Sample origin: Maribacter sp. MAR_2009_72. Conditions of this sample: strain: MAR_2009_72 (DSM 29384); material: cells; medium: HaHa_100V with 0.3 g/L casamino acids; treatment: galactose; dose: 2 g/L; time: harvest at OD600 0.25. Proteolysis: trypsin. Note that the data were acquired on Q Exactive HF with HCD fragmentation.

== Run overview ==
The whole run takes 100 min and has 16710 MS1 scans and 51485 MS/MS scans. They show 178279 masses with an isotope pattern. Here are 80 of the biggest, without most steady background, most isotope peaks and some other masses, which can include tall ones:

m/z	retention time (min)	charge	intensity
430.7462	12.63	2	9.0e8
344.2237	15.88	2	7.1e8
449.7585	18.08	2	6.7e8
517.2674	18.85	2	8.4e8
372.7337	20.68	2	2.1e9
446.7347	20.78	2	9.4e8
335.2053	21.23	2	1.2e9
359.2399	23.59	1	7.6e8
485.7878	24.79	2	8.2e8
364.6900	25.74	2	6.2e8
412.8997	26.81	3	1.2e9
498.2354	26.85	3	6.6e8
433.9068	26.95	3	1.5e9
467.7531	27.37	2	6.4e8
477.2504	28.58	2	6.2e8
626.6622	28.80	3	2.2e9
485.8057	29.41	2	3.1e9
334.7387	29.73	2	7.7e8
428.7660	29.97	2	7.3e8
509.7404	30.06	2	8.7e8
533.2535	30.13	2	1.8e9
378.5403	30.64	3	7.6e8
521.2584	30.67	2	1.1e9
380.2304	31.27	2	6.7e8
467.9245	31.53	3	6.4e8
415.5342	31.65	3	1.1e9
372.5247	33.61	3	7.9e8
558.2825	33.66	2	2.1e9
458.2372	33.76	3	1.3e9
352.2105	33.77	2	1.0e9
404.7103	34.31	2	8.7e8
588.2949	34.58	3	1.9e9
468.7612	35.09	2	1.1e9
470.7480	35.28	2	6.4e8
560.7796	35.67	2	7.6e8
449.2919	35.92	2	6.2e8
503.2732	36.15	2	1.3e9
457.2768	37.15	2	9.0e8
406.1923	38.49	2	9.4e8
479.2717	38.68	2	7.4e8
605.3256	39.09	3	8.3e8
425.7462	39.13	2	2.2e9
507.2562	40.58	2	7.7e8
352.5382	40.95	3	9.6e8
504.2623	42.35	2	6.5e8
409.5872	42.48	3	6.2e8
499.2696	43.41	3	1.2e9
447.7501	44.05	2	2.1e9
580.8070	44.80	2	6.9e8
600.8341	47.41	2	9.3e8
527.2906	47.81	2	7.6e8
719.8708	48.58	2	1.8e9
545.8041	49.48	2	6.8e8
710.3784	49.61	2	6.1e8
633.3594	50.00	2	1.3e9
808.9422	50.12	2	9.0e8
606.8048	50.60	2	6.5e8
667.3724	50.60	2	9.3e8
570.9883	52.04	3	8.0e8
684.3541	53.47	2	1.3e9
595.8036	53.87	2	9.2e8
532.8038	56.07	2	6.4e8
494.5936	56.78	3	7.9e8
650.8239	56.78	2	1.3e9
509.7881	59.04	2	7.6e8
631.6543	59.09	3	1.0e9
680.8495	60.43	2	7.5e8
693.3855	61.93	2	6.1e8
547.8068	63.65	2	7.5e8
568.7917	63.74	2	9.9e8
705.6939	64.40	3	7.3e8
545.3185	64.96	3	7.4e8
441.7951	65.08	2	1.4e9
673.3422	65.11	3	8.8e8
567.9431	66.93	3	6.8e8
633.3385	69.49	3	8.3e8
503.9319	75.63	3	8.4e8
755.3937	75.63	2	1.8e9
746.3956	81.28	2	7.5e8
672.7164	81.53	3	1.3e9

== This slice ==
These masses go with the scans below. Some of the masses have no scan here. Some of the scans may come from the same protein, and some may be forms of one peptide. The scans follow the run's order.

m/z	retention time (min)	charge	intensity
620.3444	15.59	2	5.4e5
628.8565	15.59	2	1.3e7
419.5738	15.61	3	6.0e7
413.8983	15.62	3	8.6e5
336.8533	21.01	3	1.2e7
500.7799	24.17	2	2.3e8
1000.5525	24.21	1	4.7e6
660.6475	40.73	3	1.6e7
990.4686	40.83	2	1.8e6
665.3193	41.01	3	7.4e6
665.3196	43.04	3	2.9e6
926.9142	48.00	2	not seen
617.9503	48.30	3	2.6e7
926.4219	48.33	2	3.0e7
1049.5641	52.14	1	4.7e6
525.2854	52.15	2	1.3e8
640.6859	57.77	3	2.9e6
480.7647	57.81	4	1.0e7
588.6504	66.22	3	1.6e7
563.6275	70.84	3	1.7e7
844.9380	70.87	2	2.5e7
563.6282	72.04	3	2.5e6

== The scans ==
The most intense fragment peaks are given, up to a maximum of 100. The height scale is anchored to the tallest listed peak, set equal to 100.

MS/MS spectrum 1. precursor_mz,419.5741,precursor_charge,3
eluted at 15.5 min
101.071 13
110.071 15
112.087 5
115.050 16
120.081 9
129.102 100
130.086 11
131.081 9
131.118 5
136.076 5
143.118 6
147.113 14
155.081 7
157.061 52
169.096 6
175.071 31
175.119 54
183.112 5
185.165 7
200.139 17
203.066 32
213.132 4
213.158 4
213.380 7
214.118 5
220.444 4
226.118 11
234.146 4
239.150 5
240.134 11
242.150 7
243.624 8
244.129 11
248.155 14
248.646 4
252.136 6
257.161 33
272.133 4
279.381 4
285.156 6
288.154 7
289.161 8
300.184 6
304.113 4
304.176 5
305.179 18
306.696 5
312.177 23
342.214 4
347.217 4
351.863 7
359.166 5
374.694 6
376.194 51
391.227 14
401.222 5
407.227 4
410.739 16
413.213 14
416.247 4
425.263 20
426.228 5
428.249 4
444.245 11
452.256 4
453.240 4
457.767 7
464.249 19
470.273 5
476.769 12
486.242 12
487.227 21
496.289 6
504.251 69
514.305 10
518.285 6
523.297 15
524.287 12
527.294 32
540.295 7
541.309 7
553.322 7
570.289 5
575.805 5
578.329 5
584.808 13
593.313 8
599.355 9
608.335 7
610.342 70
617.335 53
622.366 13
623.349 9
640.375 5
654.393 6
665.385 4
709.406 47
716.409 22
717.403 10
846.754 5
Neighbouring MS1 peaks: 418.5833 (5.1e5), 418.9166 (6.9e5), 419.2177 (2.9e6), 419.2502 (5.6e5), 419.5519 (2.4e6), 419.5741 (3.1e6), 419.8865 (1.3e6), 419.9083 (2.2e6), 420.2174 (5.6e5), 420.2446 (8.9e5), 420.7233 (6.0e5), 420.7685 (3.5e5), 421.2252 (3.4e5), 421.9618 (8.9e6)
Annotated peaks: y1 175.119, y2 289.161, y3 376.194, y4 504.251, y5 617.335, y6 716.409, b2 257.161, b4 470.273, b5 541.309, b6 640.375, y2-NH3 272.133, y3-NH3 359.166, y4-H2O 486.242, y4-NH3 487.227, y4-H2O++ 243.624, b2-H2O 239.150, b2-NH3 240.134, b2-H2O++ 120.081, b4-H2O 452.256, b4-NH3 453.240, b5-H2O 523.297, b5-NH3 524.287, b6-H2O 622.366, b6-NH3 623.349, b6-NH3++ 312.177, a1 101.071, NVA internal 285.156, KNV internal 342.214, VLQS internal 428.249, R-NH3 immonium 112.087
Best hit: QKNVAVLQSNR (0.99)
From: chorismate mutase (SAMN05192540_0382, A0A1H4JHV5, Maribacter dokdonensis)
Likely interfering peptide: SDTDKVGQIHR, 3+, precursor 419.22. Ions: b2 203.066, b3 304.113, y3 425.263, y4 553.322, y5 610.342, y6 709.406

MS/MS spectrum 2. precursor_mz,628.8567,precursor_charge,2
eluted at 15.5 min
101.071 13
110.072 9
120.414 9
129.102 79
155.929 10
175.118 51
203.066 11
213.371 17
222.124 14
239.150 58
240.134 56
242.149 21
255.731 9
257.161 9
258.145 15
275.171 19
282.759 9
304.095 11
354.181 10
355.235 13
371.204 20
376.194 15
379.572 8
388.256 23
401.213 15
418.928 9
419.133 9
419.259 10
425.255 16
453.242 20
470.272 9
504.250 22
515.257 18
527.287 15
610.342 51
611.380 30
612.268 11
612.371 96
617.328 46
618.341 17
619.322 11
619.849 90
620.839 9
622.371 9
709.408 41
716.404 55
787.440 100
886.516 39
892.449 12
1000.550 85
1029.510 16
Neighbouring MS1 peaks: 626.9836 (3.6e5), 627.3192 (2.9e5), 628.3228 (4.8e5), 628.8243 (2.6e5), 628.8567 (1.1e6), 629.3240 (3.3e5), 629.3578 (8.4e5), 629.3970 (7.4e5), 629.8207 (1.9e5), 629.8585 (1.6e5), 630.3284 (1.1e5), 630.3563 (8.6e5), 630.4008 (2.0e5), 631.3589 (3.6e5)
Same neutral mass as scan 1, in a different charge state and at about the same time. Shared peaks include that scan's b2, b4, y1, y3, y4, y5 and y6.
Annotated peaks: y1 175.118, y3 376.194, y4 504.250, y5 617.328, y6 716.404, y7 787.440, y8 886.516, y9 1000.550, b2 257.161, b3 371.204, b4 470.272, b2-H2O 239.150, b2-NH3 240.134, b3-NH3 354.181, b4-NH3 453.242, b6-H2O 622.371, a1 101.071, prec-H2O++ 619.849, LQ internal 242.149
Best hit: QKNVAVLQSNR (0.99)
From: chorismate mutase (SAMN05192540_0382, A0A1H4JHV5, Maribacter dokdonensis)

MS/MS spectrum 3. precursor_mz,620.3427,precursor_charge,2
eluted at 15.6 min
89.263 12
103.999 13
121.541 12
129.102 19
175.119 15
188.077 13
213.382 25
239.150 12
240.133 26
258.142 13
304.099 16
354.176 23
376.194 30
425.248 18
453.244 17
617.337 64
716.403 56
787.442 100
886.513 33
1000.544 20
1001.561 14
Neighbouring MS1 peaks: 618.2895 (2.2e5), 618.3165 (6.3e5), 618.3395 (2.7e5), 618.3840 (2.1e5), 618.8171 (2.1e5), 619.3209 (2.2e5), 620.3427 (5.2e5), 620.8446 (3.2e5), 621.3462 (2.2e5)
Against scan 2, this peptide measures about 17.03 Da lighter. The peaks in common include scan 2's y1, y3, y5, y6, y7, y8 and y9. Moved by the same mass: scan 2's b2 to 240.133, b3 to 354.176, b4 to 453.244.
Annotated peaks: y1 175.119, y3 376.194, y5 617.337, y6 716.403, y7 787.442, y8 886.513, y9 1000.544, b2 240.133, b3 354.176, b4 453.244, a4 425.248
Best hit: [Gln->pyro-Glu]-QKNVAVLQSNR (0.99)
From: chorismate mutase (SAMN05192540_0382, A0A1H4JHV5, Maribacter dokdonensis)

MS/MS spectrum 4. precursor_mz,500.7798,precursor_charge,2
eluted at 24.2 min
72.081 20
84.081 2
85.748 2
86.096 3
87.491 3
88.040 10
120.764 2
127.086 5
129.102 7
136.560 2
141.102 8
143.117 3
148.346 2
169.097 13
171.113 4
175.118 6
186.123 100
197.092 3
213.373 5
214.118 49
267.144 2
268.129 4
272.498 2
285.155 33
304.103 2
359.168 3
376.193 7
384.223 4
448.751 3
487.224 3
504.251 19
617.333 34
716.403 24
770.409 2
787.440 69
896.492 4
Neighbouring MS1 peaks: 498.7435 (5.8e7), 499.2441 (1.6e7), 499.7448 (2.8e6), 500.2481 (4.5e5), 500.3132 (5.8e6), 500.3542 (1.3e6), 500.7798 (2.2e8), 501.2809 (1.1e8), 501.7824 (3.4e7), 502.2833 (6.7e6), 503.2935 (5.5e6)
Compared with scan 2, the neutral mass is about 256.15 Da lighter. Recurring here: that scan's y1, y3, y4, y5, y6 and y7. Moved by the same mass: that scan's b4 to 214.118 (b2 here).
Annotated peaks: y1 175.118, y3 376.193, y4 504.251, y5 617.333, y6 716.403, y7 787.440, b2 214.118, b3 285.155, b4 384.223, y3-NH3 359.168, y4-NH3 487.224, y7-NH3 770.409, b2-NH3 197.092, b3-H2O 267.144, b3-NH3 268.129, a2 186.123, VA-CO internal 143.117, VA internal 171.113, V immonium 72.081, L/I immonium 86.096
Best hit: NVAVLQSNR (0.99)
From: chorismate mutase (SAMN05192540_0382, A0A1H4JHV5, Maribacter dokdonensis)

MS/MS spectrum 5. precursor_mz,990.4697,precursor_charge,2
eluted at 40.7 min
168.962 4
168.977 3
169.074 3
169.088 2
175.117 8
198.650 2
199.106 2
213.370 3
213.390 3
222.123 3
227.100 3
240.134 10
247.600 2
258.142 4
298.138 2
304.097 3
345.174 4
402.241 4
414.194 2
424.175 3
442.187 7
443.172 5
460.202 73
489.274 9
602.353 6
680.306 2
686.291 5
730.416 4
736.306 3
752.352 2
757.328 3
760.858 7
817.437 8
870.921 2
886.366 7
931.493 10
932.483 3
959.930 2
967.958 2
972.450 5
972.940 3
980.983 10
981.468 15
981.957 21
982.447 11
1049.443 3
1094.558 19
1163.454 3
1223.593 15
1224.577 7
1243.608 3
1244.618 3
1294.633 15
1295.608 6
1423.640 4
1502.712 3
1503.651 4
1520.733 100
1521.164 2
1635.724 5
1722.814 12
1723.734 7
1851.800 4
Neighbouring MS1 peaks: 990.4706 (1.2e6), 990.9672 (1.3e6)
Annotated peaks: y1 175.117, y3 402.241, y4 489.274, y5 602.353, y6 730.416, y7 817.437, y8 931.493, y9 1094.558, y10 1223.593, y11 1294.633, y13 1520.733, y13++ 760.858, y14 1635.724, y15 1722.814, y16 1851.800, b2 258.142, b3 345.174, b4 460.202, b6 686.291, b7 757.328, b8 886.366, b9 1049.443, b10 1163.454, y13-H2O 1502.712, y13-NH3++ 752.352, b2-H2O 240.134, b4-H2O 442.187, b4-NH3 443.172, prec-H2O++ 981.468, prec-NH3++ 981.957, PE-CO internal 199.106, PE internal 227.100, PEA internal 298.138
Best hit: KESDPEAEYNSQLSNLR (0.99)
From: chorismate mutase (SAMN05192540_0382, A0A1H4JHV5, Maribacter dokdonensis)

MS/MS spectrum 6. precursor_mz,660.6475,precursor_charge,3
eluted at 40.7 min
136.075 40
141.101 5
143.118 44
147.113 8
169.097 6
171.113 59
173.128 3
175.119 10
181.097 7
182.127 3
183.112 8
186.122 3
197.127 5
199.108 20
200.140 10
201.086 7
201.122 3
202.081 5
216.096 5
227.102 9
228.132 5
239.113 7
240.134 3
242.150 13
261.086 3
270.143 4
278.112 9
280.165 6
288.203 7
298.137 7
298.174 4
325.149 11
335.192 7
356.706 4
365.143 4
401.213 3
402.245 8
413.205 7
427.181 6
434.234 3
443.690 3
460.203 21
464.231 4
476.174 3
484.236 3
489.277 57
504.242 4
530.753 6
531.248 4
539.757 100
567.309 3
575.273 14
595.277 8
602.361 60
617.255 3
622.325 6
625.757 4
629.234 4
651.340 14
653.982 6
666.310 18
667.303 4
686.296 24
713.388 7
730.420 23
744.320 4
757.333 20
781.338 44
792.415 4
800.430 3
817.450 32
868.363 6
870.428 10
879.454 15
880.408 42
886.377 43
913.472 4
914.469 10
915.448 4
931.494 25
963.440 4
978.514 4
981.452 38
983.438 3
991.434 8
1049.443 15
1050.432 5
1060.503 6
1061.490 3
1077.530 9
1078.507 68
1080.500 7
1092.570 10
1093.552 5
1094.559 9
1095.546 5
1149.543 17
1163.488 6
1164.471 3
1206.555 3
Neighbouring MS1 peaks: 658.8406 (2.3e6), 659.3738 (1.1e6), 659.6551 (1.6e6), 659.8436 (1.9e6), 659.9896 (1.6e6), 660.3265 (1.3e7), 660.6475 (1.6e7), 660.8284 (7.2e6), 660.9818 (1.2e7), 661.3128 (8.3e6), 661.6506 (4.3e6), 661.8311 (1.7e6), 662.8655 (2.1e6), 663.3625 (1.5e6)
Same neutral mass as scan 5, in a different charge state and at about the same time. The peaks in common include that scan's y1, y3, y4, y5, y6, y7, y8 and y9.
Annotated peaks: y1 175.119, y2 288.203, y3 402.245, y4 489.277, y5 602.361, y6 730.420, y7 817.450, y8 931.494, y9 1094.559, b4 460.203, b6 686.296, b7 757.333, b8 886.377, b8++ 443.690, b9 1049.443, b10 1163.488, b11++ 625.757, y6-NH3 713.388, y6-H2O++ 356.706, y7-NH3 800.430, y8-NH3 914.469, y9-NH3 1077.530, b2-H2O 240.134, b8-H2O 868.363, b14-NH3++ 781.338, PEA internal 298.137, YNS internal 365.143, PEAE internal 427.181, Y immonium 136.075
Best hit: KESDPEAEYNSQLSNLR (0.99)
From: chorismate mutase (SAMN05192540_0382, A0A1H4JHV5, Maribacter dokdonensis)
Likely interfering peptide: GIAPTVDAMESTK, 2+, precursor 660.33. Ions: y1 147.113, b2 171.113, b3 242.150, y3 335.192, y4 464.231, y5 595.277, y6 666.310, y8 880.408, y9 981.452, y10 1078.507, y11 1149.543

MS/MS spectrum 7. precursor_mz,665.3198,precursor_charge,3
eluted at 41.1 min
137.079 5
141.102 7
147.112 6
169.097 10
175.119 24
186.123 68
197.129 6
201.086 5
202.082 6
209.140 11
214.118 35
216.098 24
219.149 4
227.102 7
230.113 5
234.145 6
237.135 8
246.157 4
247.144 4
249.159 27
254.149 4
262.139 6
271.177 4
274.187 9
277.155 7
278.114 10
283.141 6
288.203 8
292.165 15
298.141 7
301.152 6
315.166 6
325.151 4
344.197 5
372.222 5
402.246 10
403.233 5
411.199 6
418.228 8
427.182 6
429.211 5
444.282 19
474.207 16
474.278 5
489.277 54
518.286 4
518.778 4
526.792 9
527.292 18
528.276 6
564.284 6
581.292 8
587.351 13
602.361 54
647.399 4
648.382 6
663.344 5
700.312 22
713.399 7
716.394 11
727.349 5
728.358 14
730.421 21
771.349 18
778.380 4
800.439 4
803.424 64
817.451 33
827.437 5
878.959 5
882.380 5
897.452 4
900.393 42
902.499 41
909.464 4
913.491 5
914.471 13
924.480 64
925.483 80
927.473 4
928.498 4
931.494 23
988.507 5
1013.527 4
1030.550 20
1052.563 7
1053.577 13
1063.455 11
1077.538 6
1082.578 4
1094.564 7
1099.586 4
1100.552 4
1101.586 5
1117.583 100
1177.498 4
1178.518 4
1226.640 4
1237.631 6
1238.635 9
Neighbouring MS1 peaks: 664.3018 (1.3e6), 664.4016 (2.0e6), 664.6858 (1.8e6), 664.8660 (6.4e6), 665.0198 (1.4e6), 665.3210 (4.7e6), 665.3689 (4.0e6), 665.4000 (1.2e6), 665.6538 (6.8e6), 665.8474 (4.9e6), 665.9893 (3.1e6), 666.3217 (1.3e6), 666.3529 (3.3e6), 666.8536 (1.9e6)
Relative to scan 5, this peptide measures about 14.01 Da heavier. Recurring here: scan 5's y1, y3, y4, y5, y6, y7, y8 and y9. Shifted by that mass: that scan's b6 to 700.312, b7 to 771.349, b8 to 900.393, b9 to 1063.455.
Annotated peaks: y1 175.119, y2 288.203, y3 402.246, y4 489.277, y5 602.361, y6 730.421, y7 817.451, y8 931.494, y9 1094.564, b6 700.312, b7 771.349, b8 900.393, b9 1063.455, b10 1177.498, y2-NH3 271.177, y6-NH3 713.399, y8-H2O 913.491, y8-NH3 914.471, y9-NH3 1077.538, b2-H2O 254.149, b8-H2O 882.380, PEA internal 298.141, LSN internal 315.166, PEAE internal 427.182
Best hit: KE[Methyl]SDPEAEYNSQLSNLR (0.65) / KESDPE[Methyl]AEYNSQLSNLR (0.20) / none of these (0.15)
From: chorismate mutase (SAMN05192540_0382, A0A1H4JHV5, Maribacter dokdonensis)

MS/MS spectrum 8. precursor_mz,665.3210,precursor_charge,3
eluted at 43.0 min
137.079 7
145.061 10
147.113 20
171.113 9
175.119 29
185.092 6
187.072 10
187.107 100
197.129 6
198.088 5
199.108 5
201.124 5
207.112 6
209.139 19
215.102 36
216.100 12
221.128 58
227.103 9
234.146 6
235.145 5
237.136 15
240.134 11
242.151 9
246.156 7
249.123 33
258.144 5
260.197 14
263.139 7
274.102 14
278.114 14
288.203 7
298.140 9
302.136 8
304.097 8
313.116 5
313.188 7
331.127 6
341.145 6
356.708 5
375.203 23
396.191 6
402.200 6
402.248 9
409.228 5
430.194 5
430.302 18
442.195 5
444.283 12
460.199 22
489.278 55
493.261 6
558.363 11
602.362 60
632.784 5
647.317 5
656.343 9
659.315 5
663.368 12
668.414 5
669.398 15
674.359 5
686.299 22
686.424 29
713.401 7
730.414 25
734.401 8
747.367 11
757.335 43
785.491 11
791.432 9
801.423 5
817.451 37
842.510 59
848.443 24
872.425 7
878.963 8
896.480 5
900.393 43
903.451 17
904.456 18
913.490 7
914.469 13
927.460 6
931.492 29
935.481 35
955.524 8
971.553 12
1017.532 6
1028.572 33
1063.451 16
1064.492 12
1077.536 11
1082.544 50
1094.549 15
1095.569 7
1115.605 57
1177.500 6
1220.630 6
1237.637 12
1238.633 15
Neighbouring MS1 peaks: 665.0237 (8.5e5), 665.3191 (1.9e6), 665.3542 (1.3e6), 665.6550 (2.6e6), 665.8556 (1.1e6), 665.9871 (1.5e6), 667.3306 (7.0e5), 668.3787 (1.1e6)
Compared with scan 5, the neutral mass is about 14.02 Da heavier. The peaks in common include scan 5's y1, y3, y4, y5, y6, y7, y8 and y9. Shifted by that mass: that scan's b8 to 900.393, b9 to 1063.451.
Annotated peaks: y1 175.119, y2 288.203, y3 402.248, y4 489.278, y5 602.362, y6 730.414, y7 817.451, y7++ 409.228, y8 931.492, y9 1094.549, b2 258.144, b4 460.199, b6 686.299, b7 757.335, b8 900.393, b9 1063.451, b10 1177.500, y6-NH3 713.401, y6-H2O++ 356.708, y8-H2O 913.490, y8-NH3 914.469, y9-NH3 1077.536, b2-H2O 240.134, b4-H2O 442.195, prec-H2O+++ 659.315, PEA internal 298.140
Best hit: KESDPEAE[Methyl]YNSQLSNLR (0.90)
From: chorismate mutase (SAMN05192540_0382, A0A1H4JHV5, Maribacter dokdonensis)

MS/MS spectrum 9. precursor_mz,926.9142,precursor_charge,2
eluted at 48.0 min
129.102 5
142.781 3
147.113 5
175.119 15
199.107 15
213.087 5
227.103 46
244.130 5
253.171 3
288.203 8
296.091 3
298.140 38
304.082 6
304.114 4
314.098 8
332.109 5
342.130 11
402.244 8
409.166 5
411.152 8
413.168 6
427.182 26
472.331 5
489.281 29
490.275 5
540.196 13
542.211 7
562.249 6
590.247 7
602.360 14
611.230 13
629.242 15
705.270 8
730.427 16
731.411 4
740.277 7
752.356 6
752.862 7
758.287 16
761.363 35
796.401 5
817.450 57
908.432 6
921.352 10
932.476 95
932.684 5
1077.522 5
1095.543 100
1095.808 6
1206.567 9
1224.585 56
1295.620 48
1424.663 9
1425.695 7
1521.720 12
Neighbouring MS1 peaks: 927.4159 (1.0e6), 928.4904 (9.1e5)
Compared with scan 6, the neutral mass is about 127.11 Da lighter. Recurring here: that scan's y1, y2, y3, y4, y5, y6 and y7.
Annotated peaks: y1 175.119, y2 288.203, y3 402.244, y4 489.281, y5 602.360, y6 730.427, y7 817.450, y8 932.476, y9 1095.543, y10 1224.585, y11 1295.620, y12 1424.663, y13 1521.720, y13++ 761.363, b3 332.109, b6 629.242, b7 758.287, b8 921.352, y9-H2O 1077.522, y10-H2O 1206.567, y13-H2O++ 752.356, y13-NH3++ 752.862, b3-H2O 314.098, b4-H2O 411.152, b5-H2O 540.196, b6-H2O 611.230, b7-H2O 740.277, a3 304.114, PE-CO internal 199.107, DP internal 213.087, PE internal 227.103, PEA internal 298.140, DPE internal 342.130, DPEA internal 413.168, PEAE internal 427.182, PEAEY internal 590.247, PEAEYN[Deamidated] internal 705.270
Best hit: ESDPEAEYN[Deamidated]SQLSNLR (0.99)
From: chorismate mutase (SAMN05192540_0382, A0A1H4JHV5, Maribacter dokdonensis)

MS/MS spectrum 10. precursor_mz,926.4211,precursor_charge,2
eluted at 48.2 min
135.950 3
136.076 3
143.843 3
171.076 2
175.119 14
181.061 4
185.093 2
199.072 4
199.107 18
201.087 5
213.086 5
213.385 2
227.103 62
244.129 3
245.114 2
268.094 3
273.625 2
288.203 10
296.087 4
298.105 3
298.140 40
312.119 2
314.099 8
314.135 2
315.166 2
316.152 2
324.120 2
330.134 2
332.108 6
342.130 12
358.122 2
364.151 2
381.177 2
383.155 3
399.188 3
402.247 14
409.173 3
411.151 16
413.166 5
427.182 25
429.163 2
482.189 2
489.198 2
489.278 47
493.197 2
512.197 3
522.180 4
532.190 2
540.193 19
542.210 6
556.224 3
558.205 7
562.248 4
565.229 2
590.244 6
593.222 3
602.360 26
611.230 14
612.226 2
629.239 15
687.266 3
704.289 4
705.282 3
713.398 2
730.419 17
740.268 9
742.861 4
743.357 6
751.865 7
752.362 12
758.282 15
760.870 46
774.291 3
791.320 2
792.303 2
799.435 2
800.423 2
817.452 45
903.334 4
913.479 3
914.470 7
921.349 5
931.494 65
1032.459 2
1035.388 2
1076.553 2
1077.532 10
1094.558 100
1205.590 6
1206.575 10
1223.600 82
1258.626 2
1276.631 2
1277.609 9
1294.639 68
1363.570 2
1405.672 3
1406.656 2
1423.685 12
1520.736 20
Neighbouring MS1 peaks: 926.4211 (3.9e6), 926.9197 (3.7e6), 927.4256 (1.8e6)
Relative to scan 9, the neutral mass is about 0.99 Da lighter. Recurring here: scan 9's b8, y1, y2, y3, y4, y5, y6 and y7. Moved by the same mass: that scan's y8 to 931.494, y9 to 1094.558, y10 to 1223.600, y11 to 1294.639, y12 to 1423.685.
Annotated peaks: y1 175.119, y2 288.203, y3 402.247, y4 489.278, y5 602.360, y6 730.419, y7 817.452, y8 931.494, y9 1094.558, y10 1223.600, y11 1294.639, y12 1423.685, y13 1520.736, y13++ 760.870, b3 332.108, b4 429.163, b5 558.205, b6 629.239, b7 758.282, b8 921.349, b9 1035.388, b12 1363.570, y6-NH3 713.398, y7-H2O 799.435, y7-NH3 800.423, y8-H2O 913.479, y8-NH3 914.470, y9-H2O 1076.553, y9-NH3 1077.532, y10-H2O 1205.590, y10-NH3 1206.575, y11-H2O 1276.631, y11-NH3 1277.609, y12-H2O 1405.672, y12-NH3 1406.656, y13-H2O++ 751.865, y13-NH3++ 752.362, b2-H2O 199.072, b3-H2O 314.099, b4-H2O 411.151, b5-H2O 540.193, b6-H2O 611.230, b7-H2O 740.268, b8-H2O 903.334, DP-CO internal 185.093, PE-CO internal 199.107, EA internal 201.087, DP internal 213.086, PE internal 227.103, PEA internal 298.140, LSN internal 315.166, DPE-H2O internal 324.120, DPE internal 342.130, AEY internal 364.151, DPEA internal 413.166, PEAE internal 427.182, PEAEY internal 590.244, PEAEYN internal 704.289, Y immonium 136.076
Best hit: ESDPEAEYNSQLSNLR (0.99)
From: chorismate mutase (SAMN05192540_0382, A0A1H4JHV5, Maribacter dokdonensis)

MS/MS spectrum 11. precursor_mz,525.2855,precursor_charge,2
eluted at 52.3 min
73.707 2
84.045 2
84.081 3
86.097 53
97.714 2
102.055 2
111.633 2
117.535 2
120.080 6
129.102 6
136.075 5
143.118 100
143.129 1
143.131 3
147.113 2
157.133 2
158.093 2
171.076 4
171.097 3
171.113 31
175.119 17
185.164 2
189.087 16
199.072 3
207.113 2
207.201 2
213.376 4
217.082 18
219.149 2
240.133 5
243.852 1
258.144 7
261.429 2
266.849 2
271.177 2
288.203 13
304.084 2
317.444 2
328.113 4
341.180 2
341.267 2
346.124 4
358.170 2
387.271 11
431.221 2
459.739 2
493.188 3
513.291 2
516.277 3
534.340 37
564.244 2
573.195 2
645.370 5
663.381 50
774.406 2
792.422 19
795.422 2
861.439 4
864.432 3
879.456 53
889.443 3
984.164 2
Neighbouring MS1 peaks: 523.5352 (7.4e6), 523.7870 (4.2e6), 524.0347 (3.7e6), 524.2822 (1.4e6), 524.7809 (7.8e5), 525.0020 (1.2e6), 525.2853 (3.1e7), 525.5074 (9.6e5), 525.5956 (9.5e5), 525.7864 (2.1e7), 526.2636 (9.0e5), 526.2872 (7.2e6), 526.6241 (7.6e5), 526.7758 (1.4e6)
Annotated peaks: y1 175.119, y2 288.203, y3 387.271, y4 534.340, y5 663.381, y6 792.422, y7 879.456, b2 171.113, b3 258.144, y1-NH3 158.093, y2-NH3 271.177, y5-H2O 645.370, y6-H2O 774.406, y7-H2O 861.439, b3-H2O 240.133, a2 143.118, prec-H2O++ 516.277, SE-CO internal 189.087, SE-H2O internal 199.072, SE internal 217.082, SEE-H2O internal 328.113, SEE internal 346.124, E-H2O immonium 84.045, L/I immonium 86.097, E immonium 102.055, F immonium 120.080
Best hit: GLSEEFVLR (0.99)
From: chorismate mutase (SAMN05192540_0382, A0A1H4JHV5, Maribacter dokdonensis)

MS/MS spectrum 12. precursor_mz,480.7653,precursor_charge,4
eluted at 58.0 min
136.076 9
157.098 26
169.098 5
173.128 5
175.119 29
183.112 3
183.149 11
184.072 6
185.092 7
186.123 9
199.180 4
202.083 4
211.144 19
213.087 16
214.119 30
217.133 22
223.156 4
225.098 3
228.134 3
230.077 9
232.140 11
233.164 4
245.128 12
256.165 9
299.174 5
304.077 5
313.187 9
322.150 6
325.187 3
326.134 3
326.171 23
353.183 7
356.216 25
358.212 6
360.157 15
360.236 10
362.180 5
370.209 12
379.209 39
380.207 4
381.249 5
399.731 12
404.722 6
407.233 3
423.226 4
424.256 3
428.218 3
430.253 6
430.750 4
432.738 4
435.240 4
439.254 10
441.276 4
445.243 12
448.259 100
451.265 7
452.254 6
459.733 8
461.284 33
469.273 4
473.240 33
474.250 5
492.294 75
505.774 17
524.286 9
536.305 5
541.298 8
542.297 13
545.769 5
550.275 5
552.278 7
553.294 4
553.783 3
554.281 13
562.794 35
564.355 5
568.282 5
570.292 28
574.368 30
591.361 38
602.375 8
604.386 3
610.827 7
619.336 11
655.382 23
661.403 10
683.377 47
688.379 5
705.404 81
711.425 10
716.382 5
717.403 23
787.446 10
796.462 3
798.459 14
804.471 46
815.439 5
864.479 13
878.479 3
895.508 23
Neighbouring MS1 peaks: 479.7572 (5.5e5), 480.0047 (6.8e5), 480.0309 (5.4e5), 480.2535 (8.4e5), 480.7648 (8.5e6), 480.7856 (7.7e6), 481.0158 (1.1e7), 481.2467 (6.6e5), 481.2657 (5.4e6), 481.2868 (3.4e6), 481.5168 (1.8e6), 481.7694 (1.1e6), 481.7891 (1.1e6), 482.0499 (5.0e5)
Annotated peaks: y1 175.119, y3 360.236, y4 461.284, y5 574.368, y6 711.425, y6++ 356.216, y7 798.459, y7++ 399.731, y8 895.508, y8++ 448.259, y8+++ 299.174, y9++ 505.774, y10++ 562.794, y11++ 619.336, b2 245.128, b3 360.157, b4 473.240, b5 570.292, b6 683.377, b7 796.462, y8-NH3 878.479, y8-H2O++ 439.254, y10-NH3++ 554.281, y11-NH3++ 610.827, b5-H2O 552.278, a2 217.133, a4 445.243, a5 542.297, a6 655.382, PS-CO internal 157.098, LP-CO internal 183.149, PS internal 185.092, GK internal 186.123, ND-CO internal 202.083, LP internal 211.144, PD internal 213.087, SH internal 225.098, IN internal 228.134, ND internal 230.077, PSH internal 322.150, PDL internal 326.171, PDLP internal 423.226, PDLPL internal 536.305, PLIND internal 553.294
Best hit: FPDLPLINDPSHITGKR (0.98)
From: chorismate mutase (SAMN05192540_0382, A0A1H4JHV5, Maribacter dokdonensis)

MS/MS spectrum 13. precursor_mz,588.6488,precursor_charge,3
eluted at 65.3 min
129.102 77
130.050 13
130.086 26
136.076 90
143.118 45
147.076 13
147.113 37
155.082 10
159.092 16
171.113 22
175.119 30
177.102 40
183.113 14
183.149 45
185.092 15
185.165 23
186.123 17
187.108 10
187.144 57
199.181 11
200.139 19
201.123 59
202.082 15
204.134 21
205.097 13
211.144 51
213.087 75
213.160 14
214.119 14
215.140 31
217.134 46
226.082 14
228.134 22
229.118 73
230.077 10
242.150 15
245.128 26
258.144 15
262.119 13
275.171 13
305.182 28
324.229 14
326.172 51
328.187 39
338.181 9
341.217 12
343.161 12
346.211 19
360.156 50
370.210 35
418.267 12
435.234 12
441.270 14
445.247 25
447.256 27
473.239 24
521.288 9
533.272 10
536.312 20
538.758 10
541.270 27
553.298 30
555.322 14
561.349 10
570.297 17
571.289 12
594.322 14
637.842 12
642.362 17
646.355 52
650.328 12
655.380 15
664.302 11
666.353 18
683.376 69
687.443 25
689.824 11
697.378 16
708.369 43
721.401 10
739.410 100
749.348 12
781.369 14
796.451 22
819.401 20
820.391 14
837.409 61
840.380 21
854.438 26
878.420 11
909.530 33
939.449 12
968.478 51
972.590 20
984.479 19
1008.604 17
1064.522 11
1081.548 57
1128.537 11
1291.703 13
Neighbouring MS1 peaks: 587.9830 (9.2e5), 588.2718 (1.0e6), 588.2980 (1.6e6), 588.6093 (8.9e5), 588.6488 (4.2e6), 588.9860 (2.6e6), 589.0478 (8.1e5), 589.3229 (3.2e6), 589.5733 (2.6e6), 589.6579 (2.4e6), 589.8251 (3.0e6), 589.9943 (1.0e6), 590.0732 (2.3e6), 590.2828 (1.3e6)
Compared with scan 12, the neutral mass is about 156.11 Da lighter. The peaks in common include that scan's b2, b3, b4, b5 and b6. Shifted by that mass: scan 12's y3 to 204.134 (y2 here), y4 to 305.182 (y3 here), y5 to 418.267 (y4 here), y6 to 555.322 (y5 here), y7 to 642.362 (y6 here).
Annotated peaks: y1 147.113, y2 204.134, y3 305.182, y4 418.267, y5 555.322, y6 642.362, y7 739.410, y7++ 370.210, y8 854.438, y9 968.478, y12 1291.703, y12++ 646.355, b2 245.128, b3 360.156, b4 473.239, b5 570.297, b6 683.376, y1-H2O 129.102, y1-NH3 130.086, y2-H2O 186.123, y2-NH3 187.108, y4-NH3++ 201.123, y7-H2O 721.401, y8-NH3 837.409, y12-NH3++ 637.842, a2 217.134, a4 445.247, a6 655.380, LPL internal 324.229, PDL internal 326.172, SHI internal 338.181, LIN internal 341.217, IND internal 343.161, PSHI internal 435.234, PDLPL internal 536.312, PLIND internal 553.298
Best hit: FPDLPLINDPSHITGK (0.99)
From: chorismate mutase (SAMN05192540_0382, A0A1H4JHV5, Maribacter dokdonensis)
Likely interfering peptide: ESLNSNLVLVNLWHK, 3+, precursor 589.32. Ions: y5 697.378, y6 796.451, y7 909.530, y8 1008.604

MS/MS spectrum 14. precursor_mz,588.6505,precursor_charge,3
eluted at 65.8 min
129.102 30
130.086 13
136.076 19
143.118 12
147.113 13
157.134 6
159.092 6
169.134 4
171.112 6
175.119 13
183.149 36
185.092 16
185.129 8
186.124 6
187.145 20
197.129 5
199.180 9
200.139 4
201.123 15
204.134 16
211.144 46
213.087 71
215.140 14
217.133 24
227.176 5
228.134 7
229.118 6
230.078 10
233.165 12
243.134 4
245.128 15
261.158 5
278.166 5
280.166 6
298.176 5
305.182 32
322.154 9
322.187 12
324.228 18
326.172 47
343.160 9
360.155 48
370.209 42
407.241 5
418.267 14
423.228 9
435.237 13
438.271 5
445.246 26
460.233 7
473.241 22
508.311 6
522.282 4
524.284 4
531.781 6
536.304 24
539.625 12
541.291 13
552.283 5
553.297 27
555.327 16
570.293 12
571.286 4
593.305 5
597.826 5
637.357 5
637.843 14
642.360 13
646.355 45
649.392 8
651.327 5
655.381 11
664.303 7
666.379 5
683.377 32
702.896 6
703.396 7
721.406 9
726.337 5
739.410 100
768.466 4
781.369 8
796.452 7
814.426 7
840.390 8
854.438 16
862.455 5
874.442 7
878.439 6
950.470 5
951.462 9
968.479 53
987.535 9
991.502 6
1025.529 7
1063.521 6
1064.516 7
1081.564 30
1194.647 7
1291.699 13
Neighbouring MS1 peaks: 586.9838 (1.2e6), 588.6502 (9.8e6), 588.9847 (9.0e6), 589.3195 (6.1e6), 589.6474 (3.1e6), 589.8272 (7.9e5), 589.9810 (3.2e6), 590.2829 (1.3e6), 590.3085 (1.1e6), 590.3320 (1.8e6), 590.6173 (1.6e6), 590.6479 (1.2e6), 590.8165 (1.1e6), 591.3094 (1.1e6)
The same precursor as scan 13. Shared peaks include that scan's y5, y6, y7, y7++, y8, y9, y12 and y12++.
Annotated peaks: y1 147.113, y2 204.134, y3 305.182, y4 418.267, y5 555.327, y5++ 278.166, y6 642.360, y7 739.410, y7++ 370.209, y8 854.438, y9 968.479, y10 1081.564, y10++ 541.291, y11 1194.647, y11++ 597.826, y12 1291.699, y12++ 646.355, y13++ 702.896, y15+++ 539.625, b2 245.128, b3 360.155, b4 473.241, b5 570.293, b6 683.377, b9 1025.529, y1-H2O 129.102, y1-NH3 130.086, y2-H2O 186.124, y4-NH3++ 201.123, y7-H2O 721.406, y9-H2O 950.470, y9-NH3 951.462, y12-NH3++ 637.843, b5-H2O 552.283, a2 217.133, a4 445.246, a6 655.381, LP-CO internal 183.149, PS internal 185.092, IT-CO internal 187.145, IT-H2O internal 197.129, LI-CO internal 199.180, IN-CO internal 200.139, LP internal 211.144, PD internal 213.087, IT internal 215.140, LI internal 227.176, IN internal 228.134, DL internal 229.118, ND internal 230.078, PSH internal 322.154, LPL internal 324.228, PDL internal 326.172, IND internal 343.160, PSHI internal 435.237, PLIN internal 438.271, PLIND internal 553.297, PSHITG internal 593.305, PDLPLI internal 649.392, y13++ 13C 703.396
Best hit: FPDLPLINDPSHITGK (0.99)
From: chorismate mutase (SAMN05192540_0382, A0A1H4JHV5, Maribacter dokdonensis)

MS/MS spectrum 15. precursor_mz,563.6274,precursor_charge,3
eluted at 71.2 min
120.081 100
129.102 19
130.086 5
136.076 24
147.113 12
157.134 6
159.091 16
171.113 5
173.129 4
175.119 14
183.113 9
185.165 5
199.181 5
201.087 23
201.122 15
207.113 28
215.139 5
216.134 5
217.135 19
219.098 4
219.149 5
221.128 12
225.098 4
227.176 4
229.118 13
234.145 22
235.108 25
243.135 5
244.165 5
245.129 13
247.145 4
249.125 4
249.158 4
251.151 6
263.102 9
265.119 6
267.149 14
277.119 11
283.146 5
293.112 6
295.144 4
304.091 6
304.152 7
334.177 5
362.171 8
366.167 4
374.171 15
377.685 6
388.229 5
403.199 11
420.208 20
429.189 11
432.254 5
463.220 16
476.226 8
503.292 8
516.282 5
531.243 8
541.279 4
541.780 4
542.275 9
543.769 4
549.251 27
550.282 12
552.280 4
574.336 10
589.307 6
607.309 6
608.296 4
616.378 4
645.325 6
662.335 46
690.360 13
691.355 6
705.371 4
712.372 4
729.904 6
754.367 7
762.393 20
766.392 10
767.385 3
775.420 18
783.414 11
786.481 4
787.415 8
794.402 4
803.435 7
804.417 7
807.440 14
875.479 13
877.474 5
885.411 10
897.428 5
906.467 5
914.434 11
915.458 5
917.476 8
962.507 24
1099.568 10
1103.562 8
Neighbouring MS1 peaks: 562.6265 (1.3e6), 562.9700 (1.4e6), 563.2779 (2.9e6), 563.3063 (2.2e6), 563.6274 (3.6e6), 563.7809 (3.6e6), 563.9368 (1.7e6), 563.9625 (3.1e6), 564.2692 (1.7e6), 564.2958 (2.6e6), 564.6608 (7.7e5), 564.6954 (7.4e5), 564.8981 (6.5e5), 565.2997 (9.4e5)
Annotated peaks: y1 147.113, y2 234.145, y4 420.208, y5 549.251, y6 662.335, y7 775.420, y8 906.467, b3 429.189, b4 542.275, b6 712.372, b7 783.414, y1-H2O 129.102, y1-NH3 130.086, y2-H2O 216.134, y5-H2O 531.243, b7-NH3 766.392, b8-NH3 897.428, W immonium 159.091
Best hit: WNQILGAMILEGESK (0.99)
From: chorismate mutase (SAMN05192540_0382, A0A1H4JHV5, Maribacter dokdonensis)
Likely interfering peptide: IDFVLHSIGMSVNVR, 3+, precursor 562.97. Ions: y1 175.119, b2 229.118, y3 388.229, y6 705.371, y7 762.393, y8 875.479, y9 962.507, y10 1099.568

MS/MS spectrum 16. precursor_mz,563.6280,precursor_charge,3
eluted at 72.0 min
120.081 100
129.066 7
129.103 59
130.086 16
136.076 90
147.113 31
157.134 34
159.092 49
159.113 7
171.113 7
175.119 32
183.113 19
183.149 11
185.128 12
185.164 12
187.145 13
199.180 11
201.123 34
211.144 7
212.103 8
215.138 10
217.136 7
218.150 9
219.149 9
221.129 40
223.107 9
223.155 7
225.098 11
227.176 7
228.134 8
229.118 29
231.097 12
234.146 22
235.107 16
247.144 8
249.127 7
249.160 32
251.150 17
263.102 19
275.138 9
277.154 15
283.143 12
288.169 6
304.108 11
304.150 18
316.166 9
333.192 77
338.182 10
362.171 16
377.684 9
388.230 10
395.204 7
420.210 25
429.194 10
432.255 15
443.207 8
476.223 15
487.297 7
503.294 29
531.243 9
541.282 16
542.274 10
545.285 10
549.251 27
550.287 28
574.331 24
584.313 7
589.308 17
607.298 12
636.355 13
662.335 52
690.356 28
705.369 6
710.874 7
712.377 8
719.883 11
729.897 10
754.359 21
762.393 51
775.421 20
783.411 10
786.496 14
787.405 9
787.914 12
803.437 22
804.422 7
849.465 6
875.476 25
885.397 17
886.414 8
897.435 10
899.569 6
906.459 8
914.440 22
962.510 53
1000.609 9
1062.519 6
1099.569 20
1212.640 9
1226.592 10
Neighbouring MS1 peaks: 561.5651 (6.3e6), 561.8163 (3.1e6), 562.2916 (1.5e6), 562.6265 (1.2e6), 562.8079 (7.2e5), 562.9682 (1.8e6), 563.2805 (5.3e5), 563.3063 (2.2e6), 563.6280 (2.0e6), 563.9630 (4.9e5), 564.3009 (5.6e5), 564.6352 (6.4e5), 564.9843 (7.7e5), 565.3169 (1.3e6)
The same precursor as scan 15. The peaks in common include scan 15's b7, y1, y2, y4, y5, y6, y7 and y8.
Annotated peaks: y1 147.113, y2 234.146, y4 420.210, y5 549.251, y6 662.335, y7 775.421, y8 906.459, b3 429.194, b4 542.274, b6 712.377, b7 783.411, y1-H2O 129.103, y1-NH3 130.086, y5-H2O 531.243, b8-NH3 897.435, W immonium 159.092
Best hit: WNQILGAMILEGESK (0.99)
From: chorismate mutase (SAMN05192540_0382, A0A1H4JHV5, Maribacter dokdonensis)

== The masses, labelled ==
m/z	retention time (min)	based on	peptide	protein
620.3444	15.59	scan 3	[Gln->pyro-Glu]-QKNVAVLQSNR	chorismate mutase (A0A1H4JHV5)
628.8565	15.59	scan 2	QKNVAVLQSNR	chorismate mutase (A0A1H4JHV5)
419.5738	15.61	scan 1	QKNVAVLQSNR	chorismate mutase (A0A1H4JHV5)
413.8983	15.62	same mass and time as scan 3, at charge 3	[Gln->pyro-Glu]-QKNVAVLQSNR	chorismate mutase (A0A1H4JHV5)
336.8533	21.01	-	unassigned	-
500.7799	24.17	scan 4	NVAVLQSNR	chorismate mutase (A0A1H4JHV5)
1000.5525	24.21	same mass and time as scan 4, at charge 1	NVAVLQSNR	chorismate mutase (A0A1H4JHV5)
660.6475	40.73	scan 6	KESDPEAEYNSQLSNLR	chorismate mutase (A0A1H4JHV5)
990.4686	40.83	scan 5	KESDPEAEYNSQLSNLR	chorismate mutase (A0A1H4JHV5)
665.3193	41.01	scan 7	KE[Methyl]SDPEAEYNSQLSNLR (site uncertain)	chorismate mutase (A0A1H4JHV5)
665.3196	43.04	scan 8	KESDPEAE[Methyl]YNSQLSNLR	chorismate mutase (A0A1H4JHV5)
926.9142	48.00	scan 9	ESDPEAEYN[Deamidated]SQLSNLR	chorismate mutase (A0A1H4JHV5)
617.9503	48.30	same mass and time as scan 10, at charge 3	ESDPEAEYNSQLSNLR	chorismate mutase (A0A1H4JHV5)
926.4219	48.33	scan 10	ESDPEAEYNSQLSNLR	chorismate mutase (A0A1H4JHV5)
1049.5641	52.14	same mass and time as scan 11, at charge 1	GLSEEFVLR	chorismate mutase (A0A1H4JHV5)
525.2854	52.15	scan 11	GLSEEFVLR	chorismate mutase (A0A1H4JHV5)
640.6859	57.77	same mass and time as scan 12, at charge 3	FPDLPLINDPSHITGKR	chorismate mutase (A0A1H4JHV5)
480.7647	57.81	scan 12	FPDLPLINDPSHITGKR	chorismate mutase (A0A1H4JHV5)
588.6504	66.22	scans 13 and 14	FPDLPLINDPSHITGK	chorismate mutase (A0A1H4JHV5)
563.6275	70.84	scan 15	WNQILGAMILEGESK	chorismate mutase (A0A1H4JHV5)
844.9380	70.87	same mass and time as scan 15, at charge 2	WNQILGAMILEGESK	chorismate mutase (A0A1H4JHV5)
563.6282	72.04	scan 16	WNQILGAMILEGESK	chorismate mutase (A0A1H4JHV5)

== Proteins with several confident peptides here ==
- Scans 1, 2, 3, 4, 5, 6, 7, 8, 9, 10, 11, 12, 13, 14, 15 and 16: 8 peptides of chorismate mutase (SAMN05192540_0382, A0A1H4JHV5, Maribacter dokdonensis). These scans cover residues 192-208, 261-277 and 307-341 of its 360 residues.